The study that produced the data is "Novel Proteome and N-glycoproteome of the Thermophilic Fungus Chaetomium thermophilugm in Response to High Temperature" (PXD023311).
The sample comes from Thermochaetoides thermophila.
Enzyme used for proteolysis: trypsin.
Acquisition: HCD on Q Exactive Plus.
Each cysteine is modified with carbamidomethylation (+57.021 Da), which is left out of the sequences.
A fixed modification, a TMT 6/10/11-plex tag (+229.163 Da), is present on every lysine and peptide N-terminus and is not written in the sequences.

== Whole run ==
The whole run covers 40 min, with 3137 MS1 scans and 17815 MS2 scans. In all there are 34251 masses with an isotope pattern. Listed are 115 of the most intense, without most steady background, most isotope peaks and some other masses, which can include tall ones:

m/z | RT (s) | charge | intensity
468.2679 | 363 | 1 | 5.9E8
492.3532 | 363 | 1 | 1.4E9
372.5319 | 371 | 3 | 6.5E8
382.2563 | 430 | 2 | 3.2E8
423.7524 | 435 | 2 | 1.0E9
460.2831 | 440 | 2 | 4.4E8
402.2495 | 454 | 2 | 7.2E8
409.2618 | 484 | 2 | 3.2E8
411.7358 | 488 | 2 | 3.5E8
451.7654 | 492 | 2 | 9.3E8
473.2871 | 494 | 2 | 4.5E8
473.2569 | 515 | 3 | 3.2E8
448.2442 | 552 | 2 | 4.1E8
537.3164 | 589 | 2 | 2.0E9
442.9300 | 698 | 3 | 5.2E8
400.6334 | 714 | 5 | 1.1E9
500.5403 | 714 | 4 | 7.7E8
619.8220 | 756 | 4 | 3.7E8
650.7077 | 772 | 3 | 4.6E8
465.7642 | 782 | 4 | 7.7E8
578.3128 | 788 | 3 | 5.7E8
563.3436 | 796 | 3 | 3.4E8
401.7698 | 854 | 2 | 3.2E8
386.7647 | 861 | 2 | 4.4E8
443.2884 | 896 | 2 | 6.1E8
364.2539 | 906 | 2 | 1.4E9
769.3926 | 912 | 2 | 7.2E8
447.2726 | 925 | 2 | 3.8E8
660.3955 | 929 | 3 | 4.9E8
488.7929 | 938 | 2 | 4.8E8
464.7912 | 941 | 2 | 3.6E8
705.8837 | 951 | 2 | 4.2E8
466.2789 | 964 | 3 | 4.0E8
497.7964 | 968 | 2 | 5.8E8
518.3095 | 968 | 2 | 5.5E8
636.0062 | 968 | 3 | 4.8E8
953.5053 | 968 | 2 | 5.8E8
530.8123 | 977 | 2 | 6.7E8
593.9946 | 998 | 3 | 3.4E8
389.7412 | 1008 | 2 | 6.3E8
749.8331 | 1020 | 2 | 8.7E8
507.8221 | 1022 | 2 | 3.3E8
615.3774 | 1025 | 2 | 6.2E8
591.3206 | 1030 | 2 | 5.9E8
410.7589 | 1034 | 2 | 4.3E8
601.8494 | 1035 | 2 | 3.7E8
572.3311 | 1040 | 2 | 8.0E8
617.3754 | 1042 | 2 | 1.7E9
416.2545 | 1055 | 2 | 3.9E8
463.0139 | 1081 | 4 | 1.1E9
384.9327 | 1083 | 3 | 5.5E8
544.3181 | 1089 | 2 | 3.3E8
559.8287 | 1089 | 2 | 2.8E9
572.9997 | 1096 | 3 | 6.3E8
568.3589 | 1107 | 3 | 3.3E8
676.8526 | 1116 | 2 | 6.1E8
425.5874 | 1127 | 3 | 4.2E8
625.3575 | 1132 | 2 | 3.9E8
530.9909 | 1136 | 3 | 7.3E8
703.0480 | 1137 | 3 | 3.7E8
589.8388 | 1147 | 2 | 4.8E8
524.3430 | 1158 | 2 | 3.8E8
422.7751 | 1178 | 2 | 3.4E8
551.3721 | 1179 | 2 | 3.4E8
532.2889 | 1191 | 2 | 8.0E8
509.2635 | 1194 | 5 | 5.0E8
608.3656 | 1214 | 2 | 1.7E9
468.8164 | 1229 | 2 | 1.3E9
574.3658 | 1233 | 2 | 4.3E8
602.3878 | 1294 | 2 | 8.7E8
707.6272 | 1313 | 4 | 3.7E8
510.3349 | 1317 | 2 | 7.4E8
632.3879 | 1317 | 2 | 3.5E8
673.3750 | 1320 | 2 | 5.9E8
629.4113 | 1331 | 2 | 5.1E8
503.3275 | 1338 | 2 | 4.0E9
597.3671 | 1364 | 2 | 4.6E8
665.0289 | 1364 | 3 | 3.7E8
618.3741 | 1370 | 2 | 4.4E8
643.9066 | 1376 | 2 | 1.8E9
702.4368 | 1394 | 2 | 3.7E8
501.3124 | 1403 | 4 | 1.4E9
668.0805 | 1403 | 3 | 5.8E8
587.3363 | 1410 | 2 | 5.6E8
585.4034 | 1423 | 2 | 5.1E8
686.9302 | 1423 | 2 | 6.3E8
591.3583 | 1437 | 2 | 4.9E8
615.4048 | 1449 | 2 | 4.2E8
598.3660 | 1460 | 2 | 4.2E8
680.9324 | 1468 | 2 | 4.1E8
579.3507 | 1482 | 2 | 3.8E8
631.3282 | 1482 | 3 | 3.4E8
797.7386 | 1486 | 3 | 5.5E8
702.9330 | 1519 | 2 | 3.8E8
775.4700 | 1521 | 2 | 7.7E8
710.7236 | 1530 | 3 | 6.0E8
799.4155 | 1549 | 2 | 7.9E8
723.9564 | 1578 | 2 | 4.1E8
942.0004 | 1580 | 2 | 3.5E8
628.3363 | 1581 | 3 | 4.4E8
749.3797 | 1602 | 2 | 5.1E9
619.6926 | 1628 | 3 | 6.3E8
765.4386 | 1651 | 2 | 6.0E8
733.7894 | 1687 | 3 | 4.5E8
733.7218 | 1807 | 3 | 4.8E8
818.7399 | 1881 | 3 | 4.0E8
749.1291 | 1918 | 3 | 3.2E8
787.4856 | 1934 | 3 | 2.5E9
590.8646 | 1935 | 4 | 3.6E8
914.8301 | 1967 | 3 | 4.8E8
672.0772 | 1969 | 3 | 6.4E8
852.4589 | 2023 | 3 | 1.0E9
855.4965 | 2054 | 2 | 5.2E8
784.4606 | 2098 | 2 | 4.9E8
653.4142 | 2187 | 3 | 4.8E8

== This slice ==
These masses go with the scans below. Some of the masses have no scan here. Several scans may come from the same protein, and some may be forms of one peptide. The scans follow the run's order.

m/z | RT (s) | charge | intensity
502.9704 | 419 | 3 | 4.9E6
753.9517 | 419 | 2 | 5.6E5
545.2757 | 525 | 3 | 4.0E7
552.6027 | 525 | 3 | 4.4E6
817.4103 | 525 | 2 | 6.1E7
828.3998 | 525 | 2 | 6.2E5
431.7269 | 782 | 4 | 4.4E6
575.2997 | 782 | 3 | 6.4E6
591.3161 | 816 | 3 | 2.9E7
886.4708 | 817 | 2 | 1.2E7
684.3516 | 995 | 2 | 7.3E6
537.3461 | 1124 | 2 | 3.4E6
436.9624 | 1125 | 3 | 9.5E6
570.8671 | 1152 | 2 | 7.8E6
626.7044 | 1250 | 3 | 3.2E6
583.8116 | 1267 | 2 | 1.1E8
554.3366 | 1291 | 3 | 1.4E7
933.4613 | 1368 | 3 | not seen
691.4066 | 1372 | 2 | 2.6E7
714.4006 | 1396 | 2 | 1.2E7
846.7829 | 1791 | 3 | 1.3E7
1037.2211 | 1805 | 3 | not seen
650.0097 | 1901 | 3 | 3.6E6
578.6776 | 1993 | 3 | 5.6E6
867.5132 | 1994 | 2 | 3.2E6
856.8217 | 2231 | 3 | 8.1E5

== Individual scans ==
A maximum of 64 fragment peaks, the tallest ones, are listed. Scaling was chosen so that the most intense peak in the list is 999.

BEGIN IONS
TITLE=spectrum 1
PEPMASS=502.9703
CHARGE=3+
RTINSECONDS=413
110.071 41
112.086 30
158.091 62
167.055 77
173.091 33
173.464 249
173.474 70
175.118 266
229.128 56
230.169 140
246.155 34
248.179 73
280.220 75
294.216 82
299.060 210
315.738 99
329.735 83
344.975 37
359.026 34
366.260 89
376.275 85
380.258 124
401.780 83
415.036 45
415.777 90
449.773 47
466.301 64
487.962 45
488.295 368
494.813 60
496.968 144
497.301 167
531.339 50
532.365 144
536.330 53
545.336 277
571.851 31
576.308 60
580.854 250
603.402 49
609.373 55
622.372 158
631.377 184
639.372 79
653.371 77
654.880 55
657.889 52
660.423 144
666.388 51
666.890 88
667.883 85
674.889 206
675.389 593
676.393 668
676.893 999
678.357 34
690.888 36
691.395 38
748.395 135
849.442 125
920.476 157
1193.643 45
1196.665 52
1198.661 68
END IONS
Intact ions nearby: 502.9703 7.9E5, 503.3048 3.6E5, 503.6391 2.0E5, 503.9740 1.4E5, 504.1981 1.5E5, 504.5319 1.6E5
Ion assignments: y1 175.118; y2 246.155; y6 576.308; y8 748.395; y9 849.442; y10 920.476; b1 2+ 294.216; b2 2+ 329.735; b3 2+ 380.258; b4 2+ 415.777; b5 2+ 466.301; b6 2+ 494.813; b7 2+ 545.336; b8 2+ 580.854; b9 2+ 631.377; b10 2+ 666.890; y1-NH3 158.091; y2-NH3 229.128; b7-H2O 2+ 536.330; b8-H2O 2+ 571.851; b9-H2O 2+ 622.372; b10-H2O 2+ 657.889; parent-H2O 3+ 496.968; Imm-R-NH3 112.086; whole tag 230.169; parent-H2O 3+ M+1 497.301
Sequences that fit:
1) KATATGTATAR [very strong, 99%]
Protein: Threo-3-hydroxyaspartate ammonia-lyase-like protein (CTHT_0051690, G0SDG4, Chaetomium thermophilum)

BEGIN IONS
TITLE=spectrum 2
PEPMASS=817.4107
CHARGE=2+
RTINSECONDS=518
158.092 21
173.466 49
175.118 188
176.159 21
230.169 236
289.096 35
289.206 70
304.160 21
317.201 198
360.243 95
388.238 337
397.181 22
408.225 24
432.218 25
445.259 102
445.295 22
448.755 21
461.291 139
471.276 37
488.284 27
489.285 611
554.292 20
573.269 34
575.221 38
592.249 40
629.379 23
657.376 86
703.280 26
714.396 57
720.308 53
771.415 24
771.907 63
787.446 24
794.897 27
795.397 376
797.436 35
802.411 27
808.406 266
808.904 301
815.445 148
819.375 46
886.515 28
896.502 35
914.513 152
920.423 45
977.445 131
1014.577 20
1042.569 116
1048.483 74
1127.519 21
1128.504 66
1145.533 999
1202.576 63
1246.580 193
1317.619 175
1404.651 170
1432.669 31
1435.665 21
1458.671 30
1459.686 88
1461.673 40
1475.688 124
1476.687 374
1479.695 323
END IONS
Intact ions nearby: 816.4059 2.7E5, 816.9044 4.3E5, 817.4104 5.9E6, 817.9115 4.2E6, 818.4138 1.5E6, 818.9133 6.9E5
Ion assignments: y1 175.118; y2 304.160; y3 432.218; y4 592.249; y5 720.308; y6 819.375; y7 920.423; y8 977.445; y9 1048.483; y10 1145.533; y10 2+ 573.269; y11 1246.580; y12 1317.619; b1 317.201; b2 388.238; b3 489.285; b5 657.376; b6 714.396; b7 815.445; b8 914.513; b9 1042.569; y1-NH3 158.092; y4-NH3 575.221; y5-NH3 703.280; y10-H2O 1127.519; y10-NH3 1128.504; b3-H2O 471.276; b7-H2O 797.436; b8-H2O 896.502; a1 289.206; a2 360.243; a3 461.291; a5 629.379; a7 787.446; a8 886.515; a9 1014.577; parent-H2O 2+ 808.406; parent-NH3 2+ 808.904; int QC 289.096; int PAGTVQ 554.292; whole tag 230.169
Sequences that fit:
1) SATPAGTVQCQER [very strong, 99%]
Protein: mRNA export factor GLE2 (GLE2, G0SEA3, Chaetomium thermophilum)

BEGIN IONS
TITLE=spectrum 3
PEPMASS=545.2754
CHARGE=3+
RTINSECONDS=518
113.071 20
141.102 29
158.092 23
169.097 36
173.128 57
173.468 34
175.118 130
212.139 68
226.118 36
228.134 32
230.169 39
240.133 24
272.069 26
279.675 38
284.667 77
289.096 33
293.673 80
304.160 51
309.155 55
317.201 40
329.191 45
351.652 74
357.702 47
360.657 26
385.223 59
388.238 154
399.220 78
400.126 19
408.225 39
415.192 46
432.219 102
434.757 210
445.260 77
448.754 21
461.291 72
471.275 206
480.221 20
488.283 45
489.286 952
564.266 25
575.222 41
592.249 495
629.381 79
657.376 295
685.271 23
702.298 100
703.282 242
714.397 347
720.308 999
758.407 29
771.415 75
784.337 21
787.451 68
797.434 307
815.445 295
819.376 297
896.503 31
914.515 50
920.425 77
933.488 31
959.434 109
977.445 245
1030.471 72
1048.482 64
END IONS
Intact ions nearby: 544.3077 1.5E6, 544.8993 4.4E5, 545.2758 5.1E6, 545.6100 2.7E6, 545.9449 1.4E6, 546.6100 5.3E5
The same neutral mass as scan 2, in a different charge state and at about the same time. The peaks in common include scan 2's y2, y3, y4, y5, y6, y7, y8 and y9.
Ion assignments: y1 175.118; y2 304.160; y3 432.219; y4 592.249; y5 720.308; y5 2+ 360.657; y6 819.376; y7 920.425; y8 977.445; y9 1048.482; b1 317.201; b2 388.238; b3 489.286; b5 657.376; b6 714.397; b7 815.445; b8 914.515; y1-NH3 158.092; y3-NH3 415.192; y4-NH3 575.222; y5-H2O 702.298; y5-NH3 703.282; y5-H2O 2+ 351.652; y8-H2O 959.434; y8-H2O 2+ 480.221; y9-H2O 1030.471; y10-H2O 2+ 564.266; b3-H2O 471.275; b7-H2O 797.434; b8-H2O 896.503; a3 461.291; a5 629.381; a7 787.451; int PA-CO 141.102; int PA 169.097; int PAG 226.118; int VQ 228.134; int QC 289.096; whole tag 230.169
Sequences that fit:
1) SATPAGTVQCQER [very strong, 99%]
Protein: mRNA export factor GLE2 (GLE2, G0SEA3, Chaetomium thermophilum)

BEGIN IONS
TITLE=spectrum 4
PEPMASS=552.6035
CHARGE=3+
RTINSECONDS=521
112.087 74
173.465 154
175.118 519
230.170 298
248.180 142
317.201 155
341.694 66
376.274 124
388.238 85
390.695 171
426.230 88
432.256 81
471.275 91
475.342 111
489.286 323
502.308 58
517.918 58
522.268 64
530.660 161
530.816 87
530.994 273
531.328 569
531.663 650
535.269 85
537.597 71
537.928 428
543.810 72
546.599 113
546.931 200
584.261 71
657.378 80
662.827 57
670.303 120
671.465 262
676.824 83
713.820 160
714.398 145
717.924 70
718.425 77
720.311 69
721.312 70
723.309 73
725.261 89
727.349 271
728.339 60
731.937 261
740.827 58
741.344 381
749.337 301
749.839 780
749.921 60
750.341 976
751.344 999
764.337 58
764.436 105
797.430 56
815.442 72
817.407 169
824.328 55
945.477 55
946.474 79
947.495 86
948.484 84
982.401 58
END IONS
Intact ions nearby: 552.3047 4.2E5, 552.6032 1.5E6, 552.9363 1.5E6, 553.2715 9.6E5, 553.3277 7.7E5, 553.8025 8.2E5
Against scan 2, this peptide measures about 21.98 Da heavier. The peaks in common include that scan's b1, b2, b3, b5, b6, b7 and y1. Shifted by that mass, divided by the ion's charge: that scan's y10 2+ to 584.261.
Ion assignments: y1 175.118; y10 2+ 584.261; y12 2+ 670.303; b1 317.201; b2 388.238; b3 489.286; b5 657.378; b6 714.398; b7 815.442; y5-NH3 725.261; y6-NH3 824.328; y8-NH3 982.401; b3-H2O 471.275; b7-H2O 797.430; parent-H2O 3+ 546.599; parent-NH3 3+ 546.931; Imm-R-NH3 112.087; whole tag 230.170
Sequences that fit:
1) SATPAGTVQCQER and a sodium ion in place of a proton (+21.982 Da), position not fixed by the fragments [strong, 90%]
Protein: mRNA export factor GLE2 (GLE2, G0SEA3, Chaetomium thermophilum)

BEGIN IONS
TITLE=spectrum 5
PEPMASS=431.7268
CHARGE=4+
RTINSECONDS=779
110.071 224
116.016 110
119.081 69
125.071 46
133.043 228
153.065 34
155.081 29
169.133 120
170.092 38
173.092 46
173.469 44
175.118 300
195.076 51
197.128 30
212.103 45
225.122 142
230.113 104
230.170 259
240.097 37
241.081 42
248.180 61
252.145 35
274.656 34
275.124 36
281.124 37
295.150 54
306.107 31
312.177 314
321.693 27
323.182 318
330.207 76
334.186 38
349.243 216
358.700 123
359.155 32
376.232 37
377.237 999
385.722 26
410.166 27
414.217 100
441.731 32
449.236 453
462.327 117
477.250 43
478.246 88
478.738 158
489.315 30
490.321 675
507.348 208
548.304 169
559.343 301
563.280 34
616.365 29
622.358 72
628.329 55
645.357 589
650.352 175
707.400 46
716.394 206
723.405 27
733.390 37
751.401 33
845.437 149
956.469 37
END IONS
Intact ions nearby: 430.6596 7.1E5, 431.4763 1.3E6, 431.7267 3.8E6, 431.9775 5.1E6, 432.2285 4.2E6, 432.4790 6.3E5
Ion assignments: y1 175.118; y2 312.177; y3 449.236; y3 2+ 225.122; y4 548.304; y4 2+ 274.656; y5 645.357; y5 2+ 323.182; y6 716.394; y6 2+ 358.700; y7 845.437; b1 377.237; b2 490.321; b3 650.352; b4 751.401; y2-NH3 295.150; y5-NH3 628.329; y7-H2O 2+ 414.217; y8-NH3 956.469; y8-H2O 2+ 478.246; y8-NH3 2+ 478.738; b4-H2O 733.390; a1 349.243; a2 462.327; a3 622.358; a4 723.405; int PV-CO 169.133; int PV 197.128; int TQ-H2O 212.103; int TQ 230.113; int HH 275.124; int PVH 334.186; int TQE 359.155; Imm-H 110.071; Imm-C(cam) 133.043; whole tag 230.170
Sequences that fit:
1) FLCTQEAPVHHR [very strong, 99%]
Protein: Uncharacterized protein (CTHT_0042410, G0SAI5, Chaetomium thermophilum)

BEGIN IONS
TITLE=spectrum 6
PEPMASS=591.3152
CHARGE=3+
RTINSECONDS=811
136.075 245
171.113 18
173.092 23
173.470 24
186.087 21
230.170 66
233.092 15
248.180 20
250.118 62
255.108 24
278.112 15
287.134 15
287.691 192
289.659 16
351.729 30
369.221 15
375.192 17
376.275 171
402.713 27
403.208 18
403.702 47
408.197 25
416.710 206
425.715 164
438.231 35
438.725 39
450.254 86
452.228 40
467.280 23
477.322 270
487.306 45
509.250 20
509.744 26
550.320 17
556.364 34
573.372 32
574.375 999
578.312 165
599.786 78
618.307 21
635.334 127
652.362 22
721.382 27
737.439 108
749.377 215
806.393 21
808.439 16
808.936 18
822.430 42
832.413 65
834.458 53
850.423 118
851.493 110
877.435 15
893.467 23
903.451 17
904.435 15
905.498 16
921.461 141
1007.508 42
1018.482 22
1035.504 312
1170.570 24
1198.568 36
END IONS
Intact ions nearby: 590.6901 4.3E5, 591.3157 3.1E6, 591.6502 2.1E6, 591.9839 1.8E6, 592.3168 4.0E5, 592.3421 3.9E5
Ion assignments: y1 376.275; y2 477.322; y3 574.375; y3 2+ 287.691; y4 737.439; y4 2+ 369.221; b2 450.254; b3 578.312; b4 635.334; b5 749.377; b6 850.423; b7 921.461; b8 1035.504; b9 1198.568; y3-H2O 556.364; y5-NH3 834.458; y6-NH3 905.498; b4-NH3 618.307; b6-H2O 832.413; b7-H2O 903.451; b7-NH3 904.435; b8-NH3 1018.482; a3 550.320; a5 721.382; a6 822.430; a7 893.467; a8 1007.508; a9 1170.570; int TA 173.092; int QG 186.087; int NY-CO 250.118; int NY 278.112; int NTA 287.134; Imm-Y 136.075; whole tag 230.170
Sequences that fit:
1) GYQGNTANYPTK [very strong, 99%]
Protein: mRNA export factor GLE2 (GLE2, G0SEA3, Chaetomium thermophilum)

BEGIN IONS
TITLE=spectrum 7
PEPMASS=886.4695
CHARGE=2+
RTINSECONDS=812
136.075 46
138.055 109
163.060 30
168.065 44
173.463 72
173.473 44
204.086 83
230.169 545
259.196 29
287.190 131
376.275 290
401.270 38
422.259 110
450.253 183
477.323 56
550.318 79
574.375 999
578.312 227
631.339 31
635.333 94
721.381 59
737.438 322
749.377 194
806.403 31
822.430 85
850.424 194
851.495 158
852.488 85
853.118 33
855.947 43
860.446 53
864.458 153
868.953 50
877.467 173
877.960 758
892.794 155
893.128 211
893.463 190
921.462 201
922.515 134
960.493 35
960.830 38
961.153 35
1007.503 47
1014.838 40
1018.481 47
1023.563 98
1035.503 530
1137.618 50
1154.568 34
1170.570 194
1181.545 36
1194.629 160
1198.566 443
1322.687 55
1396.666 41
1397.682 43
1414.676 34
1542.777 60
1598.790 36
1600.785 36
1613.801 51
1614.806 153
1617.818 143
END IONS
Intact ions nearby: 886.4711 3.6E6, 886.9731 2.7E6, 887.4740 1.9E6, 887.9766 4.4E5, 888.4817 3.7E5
The same neutral mass as scan 6, at another charge and at about the same time. Shared peaks include that scan's b6, b7, b8, b9, y1, y2, y3 and y4.
Ion assignments: y1 376.275; y2 477.323; y3 574.375; y4 737.438; y6 922.515; y7 1023.563; y9 1194.629; y10 1322.687; b1 287.190; b2 450.253; b3 578.312; b4 635.333; b5 749.377; b6 850.424; b7 921.462; b8 1035.503; b9 1198.566; b11 1396.666; b8-NH3 1018.481; b9-NH3 1181.545; a1 259.196; a2 422.259; a3 550.318; a5 721.381; a6 822.430; a7 893.463; a8 1007.503; a9 1170.570; parent-H2O 2+ 877.467; parent-NH3 2+ 877.960; Imm-Y 136.075; whole tag 230.169
Sequences that fit:
1) GYQGNTANYPTK [very strong, 99%]
Protein: mRNA export factor GLE2 (GLE2, G0SEA3, Chaetomium thermophilum)

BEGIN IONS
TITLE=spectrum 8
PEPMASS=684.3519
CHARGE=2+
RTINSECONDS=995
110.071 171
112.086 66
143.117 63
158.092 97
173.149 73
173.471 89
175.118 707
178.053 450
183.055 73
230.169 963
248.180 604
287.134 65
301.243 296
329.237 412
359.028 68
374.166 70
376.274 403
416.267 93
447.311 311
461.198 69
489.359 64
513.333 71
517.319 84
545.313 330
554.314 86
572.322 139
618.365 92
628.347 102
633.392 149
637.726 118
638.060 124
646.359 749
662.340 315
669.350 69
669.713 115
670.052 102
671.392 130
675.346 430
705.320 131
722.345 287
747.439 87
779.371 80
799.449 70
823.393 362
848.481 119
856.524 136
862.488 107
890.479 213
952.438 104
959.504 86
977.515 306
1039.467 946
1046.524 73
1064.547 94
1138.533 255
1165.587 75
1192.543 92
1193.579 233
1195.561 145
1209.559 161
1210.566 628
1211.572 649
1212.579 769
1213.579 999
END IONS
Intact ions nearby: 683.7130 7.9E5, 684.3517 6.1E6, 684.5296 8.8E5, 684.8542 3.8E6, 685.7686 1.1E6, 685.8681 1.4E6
Ion assignments: y1 175.118; y6 722.345; y7 823.393; y8 952.438; y9 1039.467; b1 329.237; b2 416.267; b3 545.313; b4 646.359; b6 890.479; b7 977.515; b8 1064.547; b9 1193.579; y1-NH3 158.092; y2-NH3 287.134; y3-NH3 374.166; y4-NH3 461.198; y6-NH3 705.320; b4-H2O 628.347; b7-H2O 959.504; b8-H2O 1046.524; a1 301.243; a3 517.319; a4 618.365; a6 862.488; a9 1165.587; parent-H2O 2+ 675.346; Imm-R-NH3 112.086; whole tag 230.169
Sequences that fit:
1) VSETPFSSER [very strong, 99%]
Protein: P-type Ca(2+) transporter (CTHT_0056630, G0SCB5, Chaetomium thermophilum)

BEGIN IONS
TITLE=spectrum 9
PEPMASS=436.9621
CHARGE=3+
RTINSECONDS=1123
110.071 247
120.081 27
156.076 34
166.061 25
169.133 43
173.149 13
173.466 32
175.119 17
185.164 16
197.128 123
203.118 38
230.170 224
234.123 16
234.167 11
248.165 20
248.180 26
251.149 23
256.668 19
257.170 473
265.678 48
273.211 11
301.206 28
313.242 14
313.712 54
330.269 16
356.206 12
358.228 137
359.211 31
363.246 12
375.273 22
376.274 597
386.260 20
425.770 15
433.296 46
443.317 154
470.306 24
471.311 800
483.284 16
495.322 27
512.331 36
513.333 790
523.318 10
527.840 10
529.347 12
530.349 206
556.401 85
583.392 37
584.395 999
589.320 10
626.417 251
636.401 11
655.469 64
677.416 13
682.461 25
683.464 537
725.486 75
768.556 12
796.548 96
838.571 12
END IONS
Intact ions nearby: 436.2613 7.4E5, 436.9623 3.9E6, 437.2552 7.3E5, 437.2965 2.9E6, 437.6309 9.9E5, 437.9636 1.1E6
Ion assignments: y1 376.274; y2 513.333; y2 2+ 257.170; y3 626.417; y3 2+ 313.712; y4 725.486; y4 2+ 363.246; y5 838.571; b1 301.206; b2 358.228; b3 471.311; b4 584.395; b5 683.464; b6 796.548; y2-H2O 495.322; a1 273.211; a3 443.317; a4 556.401; a5 655.469; a6 768.556; int IH 251.149; Imm-H 110.071; whole tag 230.170
Sequences that fit:
1) AGIIVIHK [very strong, 99%]
Protein: Uncharacterized protein (CTHT_0042410, G0SAI5, Chaetomium thermophilum)

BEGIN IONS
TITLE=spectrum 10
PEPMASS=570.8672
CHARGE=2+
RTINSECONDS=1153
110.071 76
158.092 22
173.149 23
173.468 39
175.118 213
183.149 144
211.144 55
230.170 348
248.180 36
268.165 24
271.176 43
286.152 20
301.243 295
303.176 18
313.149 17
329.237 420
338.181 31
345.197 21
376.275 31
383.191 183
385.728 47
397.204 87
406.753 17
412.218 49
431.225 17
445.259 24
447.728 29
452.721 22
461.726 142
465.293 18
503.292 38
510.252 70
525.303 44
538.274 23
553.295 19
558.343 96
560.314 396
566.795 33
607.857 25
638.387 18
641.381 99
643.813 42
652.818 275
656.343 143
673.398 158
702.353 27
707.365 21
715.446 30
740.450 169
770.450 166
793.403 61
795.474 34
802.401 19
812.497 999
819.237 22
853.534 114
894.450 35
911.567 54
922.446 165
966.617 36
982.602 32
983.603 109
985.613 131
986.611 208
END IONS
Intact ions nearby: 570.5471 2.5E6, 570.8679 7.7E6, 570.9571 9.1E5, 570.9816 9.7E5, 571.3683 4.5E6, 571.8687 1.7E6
Ion assignments: y1 175.118; y7 715.446; y8 812.497; y8 2+ 406.753; b1 329.237; b5 641.381; b6 740.450; b7 853.534; b8 966.617; y1-NH3 158.092; y2-NH3 271.176; y8-NH3 795.474; a1 301.243; int PGSA 313.149; int PGSAV 412.218; int PGSAVI 525.303; whole tag 230.170
Sequences that fit:
1) VPGSAVIIR [very strong, 99%]
Protein: serine C-palmitoyltransferase (CTHT_0017610, G0S2L1, Chaetomium thermophilum)

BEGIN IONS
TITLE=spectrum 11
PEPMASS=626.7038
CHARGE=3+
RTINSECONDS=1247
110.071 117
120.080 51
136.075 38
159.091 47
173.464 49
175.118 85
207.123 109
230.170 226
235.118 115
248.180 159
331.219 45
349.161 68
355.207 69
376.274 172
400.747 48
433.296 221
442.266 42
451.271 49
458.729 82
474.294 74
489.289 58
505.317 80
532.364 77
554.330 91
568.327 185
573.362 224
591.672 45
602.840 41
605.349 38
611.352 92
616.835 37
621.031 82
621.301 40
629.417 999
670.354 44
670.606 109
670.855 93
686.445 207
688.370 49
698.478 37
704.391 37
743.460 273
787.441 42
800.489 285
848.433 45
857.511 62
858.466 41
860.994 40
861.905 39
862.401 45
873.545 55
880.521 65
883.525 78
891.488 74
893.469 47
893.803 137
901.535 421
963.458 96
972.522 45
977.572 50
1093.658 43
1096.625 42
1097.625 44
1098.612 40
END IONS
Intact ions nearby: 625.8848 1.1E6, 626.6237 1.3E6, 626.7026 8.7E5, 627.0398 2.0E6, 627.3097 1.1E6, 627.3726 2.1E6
Ion assignments: y1 376.274; y2 433.296; y3 532.364; y4 629.417; y5 743.460; y6 880.521; y7 977.572; y7 2+ 489.289; b2 474.294; b3 573.362; b4 686.445; b5 800.489; b6 901.535; b8 2+ 568.327; b6-H2O 883.525; b9-NH3 2+ 616.835; a6 873.545; parent-NH3 3+ 621.031; int PH-CO 207.123; int PH 235.118; int PHN 349.161; Imm-H 110.071; whole tag 230.170
Sequences that fit:
1) MLVINTPHNPVGK [very strong, 99%]
Protein: Aminotransferase-like protein (CTHT_0001820, G0RZ61, Chaetomium thermophilum)

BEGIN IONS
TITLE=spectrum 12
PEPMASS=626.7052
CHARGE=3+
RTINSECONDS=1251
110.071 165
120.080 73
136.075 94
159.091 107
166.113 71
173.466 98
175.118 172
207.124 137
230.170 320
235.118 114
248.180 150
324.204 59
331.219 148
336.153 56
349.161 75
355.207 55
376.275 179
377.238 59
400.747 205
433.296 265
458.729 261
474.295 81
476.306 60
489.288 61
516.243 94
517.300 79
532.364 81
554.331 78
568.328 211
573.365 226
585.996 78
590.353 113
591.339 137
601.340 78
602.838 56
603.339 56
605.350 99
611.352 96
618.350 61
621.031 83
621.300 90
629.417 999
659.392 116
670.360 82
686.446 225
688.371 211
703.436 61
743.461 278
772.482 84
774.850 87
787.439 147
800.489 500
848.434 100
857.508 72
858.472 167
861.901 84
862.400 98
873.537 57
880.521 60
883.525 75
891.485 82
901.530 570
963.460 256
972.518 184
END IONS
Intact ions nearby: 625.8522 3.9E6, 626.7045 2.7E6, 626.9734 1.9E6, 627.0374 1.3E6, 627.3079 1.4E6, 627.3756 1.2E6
The same precursor as scan 11 and at about the same time. The peaks in common include that scan's b8 2+, y1, y2, y3, y4, y5, y6 and y7 2+.
Ion assignments: y1 376.275; y2 433.296; y3 532.364; y4 629.417; y5 743.461; y6 880.521; y7 2+ 489.288; b2 474.295; b3 573.365; b4 686.446; b5 800.489; b6 901.530; b8 2+ 568.328; b6-H2O 883.525; a6 873.537; parent-NH3 3+ 621.031; int PH-CO 207.124; int PH 235.118; int PHN 349.161; Imm-H 110.071; whole tag 230.170
Sequences that fit:
1) MLVINTPHNPVGK [very strong, 99%]
Protein: Aminotransferase-like protein (CTHT_0001820, G0RZ61, Chaetomium thermophilum)

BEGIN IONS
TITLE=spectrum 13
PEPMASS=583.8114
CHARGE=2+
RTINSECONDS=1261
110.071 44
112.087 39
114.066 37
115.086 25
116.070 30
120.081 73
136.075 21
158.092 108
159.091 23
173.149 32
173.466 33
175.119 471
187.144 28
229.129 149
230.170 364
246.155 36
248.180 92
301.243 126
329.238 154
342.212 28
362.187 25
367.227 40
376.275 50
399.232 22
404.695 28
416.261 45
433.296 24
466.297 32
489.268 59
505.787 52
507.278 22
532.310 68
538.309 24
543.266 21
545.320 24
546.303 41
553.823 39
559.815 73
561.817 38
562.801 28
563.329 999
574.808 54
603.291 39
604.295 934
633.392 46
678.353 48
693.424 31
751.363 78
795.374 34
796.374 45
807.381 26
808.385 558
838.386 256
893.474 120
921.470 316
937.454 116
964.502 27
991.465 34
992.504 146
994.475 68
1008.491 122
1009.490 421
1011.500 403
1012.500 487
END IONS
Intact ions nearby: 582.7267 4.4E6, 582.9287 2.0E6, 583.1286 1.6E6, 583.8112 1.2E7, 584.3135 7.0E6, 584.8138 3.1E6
Ion assignments: y1 175.119; y2 246.155; y4 416.261; y5 563.329; y6 678.353; y7 838.386; b1 329.238; b2 489.268; b3 604.295; b4 751.363; b5 808.385; b6 921.470; b7 992.504; y1-NH3 158.092; y2-NH3 229.129; y3-NH3 342.212; y4-NH3 399.232; y5-NH3 546.303; a1 301.243; a6 893.474; parent-H2O 2+ 574.808; Imm-R-NH3 112.087; Imm-F 120.081; whole tag 230.170
Sequences that fit:
1) VCDFGLAR [very strong, 99%]
Protein: Mitogen-activated protein kinase (CTHT_0048470, G0SB08, Chaetomium thermophilum)

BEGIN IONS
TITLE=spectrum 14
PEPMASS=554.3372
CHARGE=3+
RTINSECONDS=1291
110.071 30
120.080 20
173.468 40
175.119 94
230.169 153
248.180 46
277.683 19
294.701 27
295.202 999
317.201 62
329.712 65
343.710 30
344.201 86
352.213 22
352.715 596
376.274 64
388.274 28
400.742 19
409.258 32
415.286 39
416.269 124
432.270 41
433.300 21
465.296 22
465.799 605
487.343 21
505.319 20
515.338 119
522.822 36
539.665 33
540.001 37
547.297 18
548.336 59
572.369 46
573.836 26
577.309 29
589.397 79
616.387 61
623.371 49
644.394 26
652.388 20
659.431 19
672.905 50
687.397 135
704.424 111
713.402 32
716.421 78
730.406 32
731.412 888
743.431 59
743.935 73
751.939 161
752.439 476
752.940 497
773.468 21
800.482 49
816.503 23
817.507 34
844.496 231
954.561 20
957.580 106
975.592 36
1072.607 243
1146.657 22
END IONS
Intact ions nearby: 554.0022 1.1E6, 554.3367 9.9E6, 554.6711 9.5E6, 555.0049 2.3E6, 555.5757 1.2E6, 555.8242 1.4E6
Ion assignments: y1 175.119; y3 589.397; y3 2+ 295.202; y4 704.424; y4 2+ 352.715; y5 817.507; y5 2+ 409.258; y6 2+ 465.799; y8 1146.657; y8 2+ 573.836; y9 2+ 623.371; y10 2+ 672.905; b1 317.201; b2 416.269; b3 515.338; b4 616.387; b5 731.412; b6 844.496; b7 957.580; b8 1072.607; y3-NH3 572.369; y4-NH3 687.397; y4-NH3 2+ 344.201; y5-NH3 800.482; y5-NH3 2+ 400.742; b5-H2O 713.402; a2 388.274; a3 487.343; a6 816.503; parent-H2O 3+ 548.336; int GK 415.286; whole tag 230.169
Sequences that fit:
1) SVVTDILN(deam)GKR [very strong, 99%]
Protein: Alpha-glucuronidase (aguA, G0S1X2, Chaetomium thermophilum)

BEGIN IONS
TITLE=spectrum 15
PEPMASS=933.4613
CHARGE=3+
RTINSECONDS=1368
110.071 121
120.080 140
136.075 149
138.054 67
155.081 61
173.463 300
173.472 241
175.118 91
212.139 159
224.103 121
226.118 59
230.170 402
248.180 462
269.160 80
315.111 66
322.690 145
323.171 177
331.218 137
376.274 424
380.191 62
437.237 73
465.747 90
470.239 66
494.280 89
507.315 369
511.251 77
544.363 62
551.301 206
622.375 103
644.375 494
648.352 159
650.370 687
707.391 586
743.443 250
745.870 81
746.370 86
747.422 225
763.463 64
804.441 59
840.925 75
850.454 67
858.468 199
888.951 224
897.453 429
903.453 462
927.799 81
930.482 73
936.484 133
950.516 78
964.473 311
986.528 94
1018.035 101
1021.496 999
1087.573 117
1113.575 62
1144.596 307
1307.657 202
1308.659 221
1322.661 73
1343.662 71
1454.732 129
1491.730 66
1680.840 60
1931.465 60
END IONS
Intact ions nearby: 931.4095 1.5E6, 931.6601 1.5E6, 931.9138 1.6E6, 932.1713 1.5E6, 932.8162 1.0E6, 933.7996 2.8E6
Ion assignments: y1 376.274; y2 507.315; y3 644.375; y3 2+ 322.690; y4 743.443; y5 858.468; y6 986.528; y7 1087.573; y8 1144.596; y9 1307.657; y10 1454.732; y13 2+ 888.951; b1 331.218; b2 494.280; b3 551.301; b4 650.370; b5 707.391; b6 804.441; b7 964.473; b8 1021.496; b11 1343.662; a4 622.375; a7 936.484; int GP 155.081; int PQ 226.118; int GPC 315.111; int PPQ 323.171; int GPPQ 380.191; int PPQF 470.239; Imm-H 110.071; Imm-F 120.080; Imm-Y 136.075; whole tag 230.170; y9 M+1 1308.659
Sequences that fit:
1) TYGVGPCGPPQFYGTQDVHMK isolated at M+1 [very strong, 98%]
Protein: serine C-palmitoyltransferase (CTHT_0017610, G0S2L1, Chaetomium thermophilum)

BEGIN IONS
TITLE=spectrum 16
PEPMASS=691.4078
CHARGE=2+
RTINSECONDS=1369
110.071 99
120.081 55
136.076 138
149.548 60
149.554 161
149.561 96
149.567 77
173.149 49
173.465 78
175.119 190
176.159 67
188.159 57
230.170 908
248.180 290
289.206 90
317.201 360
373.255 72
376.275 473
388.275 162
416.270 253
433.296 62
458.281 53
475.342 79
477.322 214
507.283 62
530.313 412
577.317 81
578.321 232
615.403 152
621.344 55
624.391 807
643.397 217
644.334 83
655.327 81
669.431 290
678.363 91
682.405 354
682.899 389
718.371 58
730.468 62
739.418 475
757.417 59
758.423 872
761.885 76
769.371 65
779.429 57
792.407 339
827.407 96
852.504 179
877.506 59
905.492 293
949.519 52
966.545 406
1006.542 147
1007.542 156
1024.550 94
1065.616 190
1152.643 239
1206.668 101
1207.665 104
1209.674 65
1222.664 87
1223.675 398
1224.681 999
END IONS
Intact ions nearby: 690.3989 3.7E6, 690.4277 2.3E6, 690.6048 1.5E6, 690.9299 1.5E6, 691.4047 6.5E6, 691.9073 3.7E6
Ion assignments: y1 376.275; y2 477.322; y3 624.391; y4 739.418; y5 852.504; y6 966.545; y7 1065.616; b1 317.201; b2 416.270; b3 530.313; b4 643.397; b5 758.423; b6 905.492; b7 1006.542; y6-NH3 949.519; a1 289.206; a2 388.275; a4 615.403; parent-H2O 2+ 682.405; parent-NH3 2+ 682.899; Imm-F 120.081; whole tag 230.170; b7 M+1 1007.542
Sequences that fit:
1) SVNIDFTK [very strong, 99%]
Protein: Crh-like protein (CTHT_0057720, G0SCM1, Chaetomium thermophilum)

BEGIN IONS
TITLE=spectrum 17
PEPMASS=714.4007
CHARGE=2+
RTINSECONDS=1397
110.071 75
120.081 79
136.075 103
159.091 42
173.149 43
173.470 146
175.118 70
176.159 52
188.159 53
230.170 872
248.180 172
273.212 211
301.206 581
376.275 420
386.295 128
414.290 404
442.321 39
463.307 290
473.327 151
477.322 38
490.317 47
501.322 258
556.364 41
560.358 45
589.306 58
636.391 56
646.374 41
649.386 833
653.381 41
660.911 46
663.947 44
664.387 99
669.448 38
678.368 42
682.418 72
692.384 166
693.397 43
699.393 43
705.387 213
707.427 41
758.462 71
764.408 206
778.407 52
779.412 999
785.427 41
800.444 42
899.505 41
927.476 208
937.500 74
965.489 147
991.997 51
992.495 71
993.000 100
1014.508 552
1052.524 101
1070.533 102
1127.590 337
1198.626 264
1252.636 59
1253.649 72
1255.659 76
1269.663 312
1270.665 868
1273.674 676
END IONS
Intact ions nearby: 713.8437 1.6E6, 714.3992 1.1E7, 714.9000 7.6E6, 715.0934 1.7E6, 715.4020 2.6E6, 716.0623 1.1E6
Ion assignments: y1 376.275; y2 463.307; y3 649.386; y4 764.408; y5 927.476; y6 1014.508; y7 1127.590; b1 301.206; b2 414.290; b3 501.322; b4 664.387; b5 779.412; b6 965.489; b7 1052.524; b4-H2O 646.374; a1 273.212; a2 386.295; a3 473.327; a4 636.391; a6 937.500; parent-H2O 2+ 705.387; Imm-Y 136.075; Imm-W 159.091; whole tag 230.170
Sequences that fit:
1) AISYDWSK [very strong, 99%]
Protein: mRNA export factor GLE2 (GLE2, G0SEA3, Chaetomium thermophilum)

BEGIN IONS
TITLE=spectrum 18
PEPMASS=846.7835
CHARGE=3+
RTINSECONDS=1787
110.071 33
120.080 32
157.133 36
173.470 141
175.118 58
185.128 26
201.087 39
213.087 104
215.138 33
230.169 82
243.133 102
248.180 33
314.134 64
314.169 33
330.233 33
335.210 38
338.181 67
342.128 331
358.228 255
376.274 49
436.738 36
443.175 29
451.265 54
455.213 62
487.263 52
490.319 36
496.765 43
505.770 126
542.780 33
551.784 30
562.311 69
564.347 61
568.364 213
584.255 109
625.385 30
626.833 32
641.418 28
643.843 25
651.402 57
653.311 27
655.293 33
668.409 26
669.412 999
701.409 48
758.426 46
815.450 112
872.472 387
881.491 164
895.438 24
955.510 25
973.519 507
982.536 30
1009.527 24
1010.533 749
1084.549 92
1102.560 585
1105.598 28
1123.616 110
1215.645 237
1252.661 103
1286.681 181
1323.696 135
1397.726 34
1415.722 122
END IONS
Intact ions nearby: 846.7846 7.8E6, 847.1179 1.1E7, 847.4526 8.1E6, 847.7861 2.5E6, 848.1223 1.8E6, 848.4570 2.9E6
Ion assignments: y1 175.118; y2 338.181; y3 451.265; y4 564.347; y5 701.409; y6 758.426; y7 815.450; y8 872.472; y8 2+ 436.738; y9 973.519; y9 2+ 487.263; y10 1102.560; y10 2+ 551.784; y11 1215.645; y12 1286.681; y12 2+ 643.843; y13 1415.722; b1 358.228; b3 568.364; b4 669.412; b6 881.491; b7 1010.533; b8 1123.616; b9 1252.661; b10 1323.696; y9-H2O 955.510; y10-H2O 1084.549; y10-H2O 2+ 542.780; y13-H2O 1397.726; b4-H2O 651.402; b8-H2O 1105.598; a1 330.233; a4 641.418; a7 982.536; int AI-CO 157.133; int AI 185.128; int EA 201.087; int PD 213.087; int LT 215.138; int EI 243.133; int TPD 314.134; int IEA 314.169; int PDE 342.128; int TPDE 443.175; int PDEI 455.213; int PDEIE 584.255; int PLTPDE 653.311; int PDEIEA 655.293; Imm-H 110.071; whole tag 230.169
Sequences that fit:
1) QPLTPDEIEAIETGGGHLLYR [very strong, 99%]
Protein: Alpha-ketoglutarate dehydrogenase subunit 4, mitochondrial (KGD4, P9WES8, Chaetomium thermophilum)

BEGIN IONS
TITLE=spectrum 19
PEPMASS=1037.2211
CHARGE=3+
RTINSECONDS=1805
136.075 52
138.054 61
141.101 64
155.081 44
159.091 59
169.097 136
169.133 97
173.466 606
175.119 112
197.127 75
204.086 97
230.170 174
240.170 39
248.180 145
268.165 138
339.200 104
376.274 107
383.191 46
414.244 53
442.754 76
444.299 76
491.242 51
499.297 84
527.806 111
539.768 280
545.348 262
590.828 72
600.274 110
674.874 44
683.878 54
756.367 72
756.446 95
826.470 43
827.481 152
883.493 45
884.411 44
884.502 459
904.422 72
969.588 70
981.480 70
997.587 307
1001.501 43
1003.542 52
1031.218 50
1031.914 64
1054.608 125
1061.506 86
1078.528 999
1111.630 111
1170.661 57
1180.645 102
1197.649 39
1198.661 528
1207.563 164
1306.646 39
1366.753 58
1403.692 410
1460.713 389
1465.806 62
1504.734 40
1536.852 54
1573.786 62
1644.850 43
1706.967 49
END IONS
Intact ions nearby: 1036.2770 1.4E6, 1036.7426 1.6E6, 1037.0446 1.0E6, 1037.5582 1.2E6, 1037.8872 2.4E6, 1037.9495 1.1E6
Ion assignments: y1 175.119; y4 600.274; y6 756.367; y8 981.480; y8 2+ 491.242; y9 1078.528; y9 2+ 539.768; y10 1207.563; y11 1306.646; y12 1403.692; y13 1460.713; y14 1573.786; y15 1644.850; b2 444.299; b3 545.348; b5 756.446; b6 827.481; b7 884.502; b8 997.587; b9 1054.608; b10 1111.630; b11 1198.661; b13 1366.753; b14 1465.806; b15 1536.852; b17 1706.967; y9-NH3 1061.506; b11-H2O 1180.645; a8 969.588; a11 1170.661; parent-H2O 3+ 1031.218; int PA-CO 141.101; int GP 155.081; int PA 169.097; int PV-CO 169.133; int PV 197.127; int PAV 268.165; int PAVA 339.200; int GPVE 383.191; Imm-Y 136.075; whole tag 230.170
Sequences that fit:
1) TITPNAGIGGSPAVALGPVEPPQGVYFDR [very strong, 99%]
Protein: Alpha-ketoglutarate dehydrogenase subunit 4, mitochondrial (KGD4, P9WES8, Chaetomium thermophilum)

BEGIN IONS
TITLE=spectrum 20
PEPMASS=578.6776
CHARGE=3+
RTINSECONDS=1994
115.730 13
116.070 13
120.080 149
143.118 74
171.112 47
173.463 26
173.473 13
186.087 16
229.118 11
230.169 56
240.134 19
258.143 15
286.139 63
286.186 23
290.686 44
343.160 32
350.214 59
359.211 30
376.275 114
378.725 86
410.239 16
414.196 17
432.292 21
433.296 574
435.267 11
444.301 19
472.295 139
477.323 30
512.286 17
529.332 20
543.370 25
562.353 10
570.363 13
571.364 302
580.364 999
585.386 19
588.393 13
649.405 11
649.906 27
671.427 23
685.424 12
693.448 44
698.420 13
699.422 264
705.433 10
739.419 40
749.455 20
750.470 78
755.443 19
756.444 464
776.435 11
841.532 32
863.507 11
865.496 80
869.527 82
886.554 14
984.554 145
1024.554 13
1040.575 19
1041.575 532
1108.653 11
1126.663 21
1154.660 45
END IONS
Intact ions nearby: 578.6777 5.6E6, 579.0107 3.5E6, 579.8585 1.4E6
Ion assignments: y1 376.275; y2 433.296; y3 580.364; y3 2+ 290.686; y4 693.448; y5 750.470; y6 865.496; b1 359.211; b2 472.295; b3 571.364; b4 699.422; b5 756.444; b6 869.527; b7 984.554; b8 1041.575; b9 1154.660; y3-H2O 562.353; b5-NH3 739.419; b8-NH3 1024.554; a2 444.301; a3 543.370; a4 671.427; a6 841.532; a9 1126.663; int GL-CO 143.118; int GL 171.112; int QG 186.087; int LD 229.118; int GLD 286.139; int GLDG 343.160; int QGLD 414.196; Imm-F 120.080; whole tag 230.169
Sequences that fit:
1) ELVQGLDGIFGK [very strong, 99%]
Protein: Alpha-glucuronidase (aguA, G0S1X2, Chaetomium thermophilum)

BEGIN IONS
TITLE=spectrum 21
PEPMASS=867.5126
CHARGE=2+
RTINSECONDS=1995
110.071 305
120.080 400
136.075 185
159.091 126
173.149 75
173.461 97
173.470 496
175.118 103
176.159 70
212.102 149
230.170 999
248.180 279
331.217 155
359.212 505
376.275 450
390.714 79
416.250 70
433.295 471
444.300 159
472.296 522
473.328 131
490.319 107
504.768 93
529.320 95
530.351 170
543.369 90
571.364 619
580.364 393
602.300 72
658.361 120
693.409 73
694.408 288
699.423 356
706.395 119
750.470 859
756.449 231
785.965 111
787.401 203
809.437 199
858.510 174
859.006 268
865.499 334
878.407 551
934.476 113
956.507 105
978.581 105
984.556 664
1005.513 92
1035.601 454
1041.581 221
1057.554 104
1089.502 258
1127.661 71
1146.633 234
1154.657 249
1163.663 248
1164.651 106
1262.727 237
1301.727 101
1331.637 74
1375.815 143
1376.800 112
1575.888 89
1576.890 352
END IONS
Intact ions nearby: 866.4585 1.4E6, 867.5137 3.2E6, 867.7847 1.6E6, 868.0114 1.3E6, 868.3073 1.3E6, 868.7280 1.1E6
The same neutral mass as scan 20, at another charge and at about the same time. Recurring here: that scan's b7, b8, b9, y1, y2, y3, y5 and y6.
Ion assignments: y1 376.275; y2 433.295; y3 580.364; y5 750.470; y6 865.499; y7 978.581; y8 1035.601; y9 1163.663; y10 1262.727; y11 1375.815; b1 359.212; b2 472.296; b3 571.364; b4 699.423; b5 756.449; b7 984.556; b8 1041.581; b9 1154.657; b10 1301.727; y9-NH3 1146.633; a1 331.217; a2 444.300; a3 543.369; parent-H2O 2+ 858.510; parent-NH3 2+ 859.006; Imm-F 120.080; whole tag 230.170
Sequences that fit:
1) ELVQGLDGIFGK [very strong, 99%]
Protein: Alpha-glucuronidase (aguA, G0S1X2, Chaetomium thermophilum)

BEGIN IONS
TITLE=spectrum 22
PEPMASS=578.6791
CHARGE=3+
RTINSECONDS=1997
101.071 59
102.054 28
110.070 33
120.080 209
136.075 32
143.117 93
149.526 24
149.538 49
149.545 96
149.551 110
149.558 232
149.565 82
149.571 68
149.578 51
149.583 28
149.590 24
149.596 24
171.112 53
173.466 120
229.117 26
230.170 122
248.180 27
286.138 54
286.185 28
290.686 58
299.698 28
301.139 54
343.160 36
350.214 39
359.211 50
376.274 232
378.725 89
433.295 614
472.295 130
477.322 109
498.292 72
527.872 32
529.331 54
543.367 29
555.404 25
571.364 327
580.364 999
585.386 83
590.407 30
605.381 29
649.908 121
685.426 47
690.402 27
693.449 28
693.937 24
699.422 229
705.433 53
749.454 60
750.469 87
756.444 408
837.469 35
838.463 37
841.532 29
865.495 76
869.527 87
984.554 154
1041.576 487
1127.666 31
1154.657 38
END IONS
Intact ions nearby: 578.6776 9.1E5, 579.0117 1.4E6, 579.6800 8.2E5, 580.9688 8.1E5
The same precursor as scan 20 and at about the same time. Shared peaks include scan 20's b9, y1, y2, y3, y3 2+, y4, y5 and y6.
Ion assignments: y1 376.274; y2 433.295; y3 580.364; y3 2+ 290.686; y4 693.449; y5 750.469; y6 865.495; b1 359.211; b2 472.295; b3 571.364; b4 699.422; b5 756.444; b6 869.527; b7 984.554; b8 1041.576; b9 1154.657; a3 543.367; a6 841.532; int GL-CO 143.117; int GL 171.112; int LD 229.117; int GLD 286.138; int GLDG 343.160; Imm-Q 101.071; Imm-E 102.054; Imm-F 120.080; whole tag 230.170
Sequences that fit:
1) ELVQGLDGIFGK [very strong, 99%]
Protein: Alpha-glucuronidase (aguA, G0S1X2, Chaetomium thermophilum)

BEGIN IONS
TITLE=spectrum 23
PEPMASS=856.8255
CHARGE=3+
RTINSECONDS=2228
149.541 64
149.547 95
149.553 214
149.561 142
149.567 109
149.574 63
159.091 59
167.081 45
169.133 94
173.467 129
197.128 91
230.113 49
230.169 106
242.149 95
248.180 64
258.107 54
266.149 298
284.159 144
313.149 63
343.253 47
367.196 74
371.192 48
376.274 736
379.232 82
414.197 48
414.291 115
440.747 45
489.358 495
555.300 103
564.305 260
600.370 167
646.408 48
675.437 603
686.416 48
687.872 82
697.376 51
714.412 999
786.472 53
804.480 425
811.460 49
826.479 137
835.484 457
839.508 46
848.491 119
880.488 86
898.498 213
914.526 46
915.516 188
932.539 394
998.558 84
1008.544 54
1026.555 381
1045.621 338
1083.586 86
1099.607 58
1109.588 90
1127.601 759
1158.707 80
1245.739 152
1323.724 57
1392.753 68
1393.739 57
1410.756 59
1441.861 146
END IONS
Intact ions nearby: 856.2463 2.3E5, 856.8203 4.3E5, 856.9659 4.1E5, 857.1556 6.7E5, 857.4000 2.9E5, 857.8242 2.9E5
Ion assignments: y1 376.274; y2 489.358; y3 675.437; y4 804.480; y5 932.539; y6 1045.621; y7 1158.707; y8 1245.739; y10 1441.861; b1 343.253; b2 414.291; b3 600.370; b4 714.412; b5 811.460; b6 898.498; b7 1026.555; b8 1127.601; b10 1323.724; b11 1410.756; y4-H2O 786.472; y5-H2O 914.526; y5-NH3 915.516; b6-H2O 880.488; b7-H2O 1008.544; b8-H2O 1109.588; b11-H2O 1392.753; b11-NH3 1393.739; a4 686.416; a7 998.558; a8 1099.607; int PV-CO 169.133; int PV 197.128; int QT 230.113; int LQ 242.149; int QE 258.107; int PVS-H2O 266.149; int PVS 284.159; int PSQ 313.149; int LQE 371.192; int PSQT 414.197; Imm-W 159.091; whole tag 230.169
Sequences that fit:
1) LAWNPSQTPVSILQEWIK [very strong, 99%]
Protein: Alpha-glucuronidase (aguA, G0S1X2, Chaetomium thermophilum)

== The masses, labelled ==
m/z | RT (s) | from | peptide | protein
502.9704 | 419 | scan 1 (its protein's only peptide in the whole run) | KATATGTATAR | Threo-3-hydroxyaspartate ammonia-lyase-like protein (G0SDG4) (rests on one peptide)
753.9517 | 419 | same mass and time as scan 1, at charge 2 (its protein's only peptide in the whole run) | KATATGTATAR | Threo-3-hydroxyaspartate ammonia-lyase-like protein (G0SDG4) (rests on one peptide)
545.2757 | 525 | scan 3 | SATPAGTVQCQER | GLE2
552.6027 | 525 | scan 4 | SATPAGTVQCQER and a sodium ion in place of a proton (+21.982 Da), position not fixed by the fragments | GLE2
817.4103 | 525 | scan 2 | SATPAGTVQCQER | GLE2
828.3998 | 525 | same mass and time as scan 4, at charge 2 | SATPAGTVQCQER + a sodium ion in place of a proton (+21.982 Da) (site open) | GLE2
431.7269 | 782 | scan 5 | FLCTQEAPVHHR | Uncharacterized protein (G0SAI5)
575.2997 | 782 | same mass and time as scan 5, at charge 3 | FLCTQEAPVHHR | Uncharacterized protein (G0SAI5)
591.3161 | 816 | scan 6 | GYQGNTANYPTK | GLE2
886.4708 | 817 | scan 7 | GYQGNTANYPTK | GLE2
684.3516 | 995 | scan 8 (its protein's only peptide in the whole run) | VSETPFSSER | P-type Ca(2+) transporter (G0SCB5) (rests on one peptide)
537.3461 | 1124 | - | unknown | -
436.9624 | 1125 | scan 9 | AGIIVIHK | Uncharacterized protein (G0SAI5)
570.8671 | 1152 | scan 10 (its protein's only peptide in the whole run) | VPGSAVIIR | serine C-palmitoyltransferase (G0S2L1) (rests on one peptide)
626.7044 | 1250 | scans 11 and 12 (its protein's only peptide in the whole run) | MLVINTPHNPVGK | Aminotransferase-like protein (G0RZ61) (rests on one peptide)
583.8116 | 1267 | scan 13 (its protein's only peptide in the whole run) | VCDFGLAR | Mitogen-activated protein kinase (G0SB08) (rests on one peptide)
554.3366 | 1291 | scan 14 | SVVTDILN(deam)GKR | aguA
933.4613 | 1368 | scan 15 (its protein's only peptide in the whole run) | TYGVGPCGPPQFYGTQDVHMK isolated at M+1 | serine C-palmitoyltransferase (G0S2L1) (rests on one peptide)
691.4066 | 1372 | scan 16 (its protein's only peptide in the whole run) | SVNIDFTK | Crh-like protein (G0SCM1) (rests on one peptide)
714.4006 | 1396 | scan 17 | AISYDWSK | GLE2
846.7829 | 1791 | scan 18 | QPLTPDEIEAIETGGGHLLYR | KGD4
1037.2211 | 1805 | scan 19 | TITPNAGIGGSPAVALGPVEPPQGVYFDR | KGD4
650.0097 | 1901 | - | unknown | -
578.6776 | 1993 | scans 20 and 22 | ELVQGLDGIFGK | aguA
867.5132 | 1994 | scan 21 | ELVQGLDGIFGK | aguA
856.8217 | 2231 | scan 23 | LAWNPSQTPVSILQEWIK | aguA

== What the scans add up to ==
- Scans 2, 3, 4, 6, 7 and 17: 3 peptides of mRNA export factor GLE2 (GLE2, G0SEA3, Chaetomium thermophilum). These scans cover residues 152-164 and 318-337 of its 357 residues.
- Scans 5 and 9: 2 peptides of Uncharacterized protein (CTHT_0042410, G0SAI5, Chaetomium thermophilum). These scans cover residues 87-94 and 174-185 of its 301 residues.
- Scans 10 and 15: 2 peptides of serine C-palmitoyltransferase (CTHT_0017610, G0S2L1, Chaetomium thermophilum). These scans cover residues 24-32 and 152-172 of its 519 residues.
- Scans 14, 20, 21, 22 and 23: 3 peptides of Alpha-glucuronidase (aguA, G0S1X2, Chaetomium thermophilum). These scans cover residues 61-72, 447-457 and 493-510 of its 852 residues.
- Scans 18 and 19: 2 peptides of Alpha-ketoglutarate dehydrogenase subunit 4, mitochondrial (KGD4, P9WES8, Chaetomium thermophilum). These scans cover residues 73-101 and 111-131 of its 135 residues.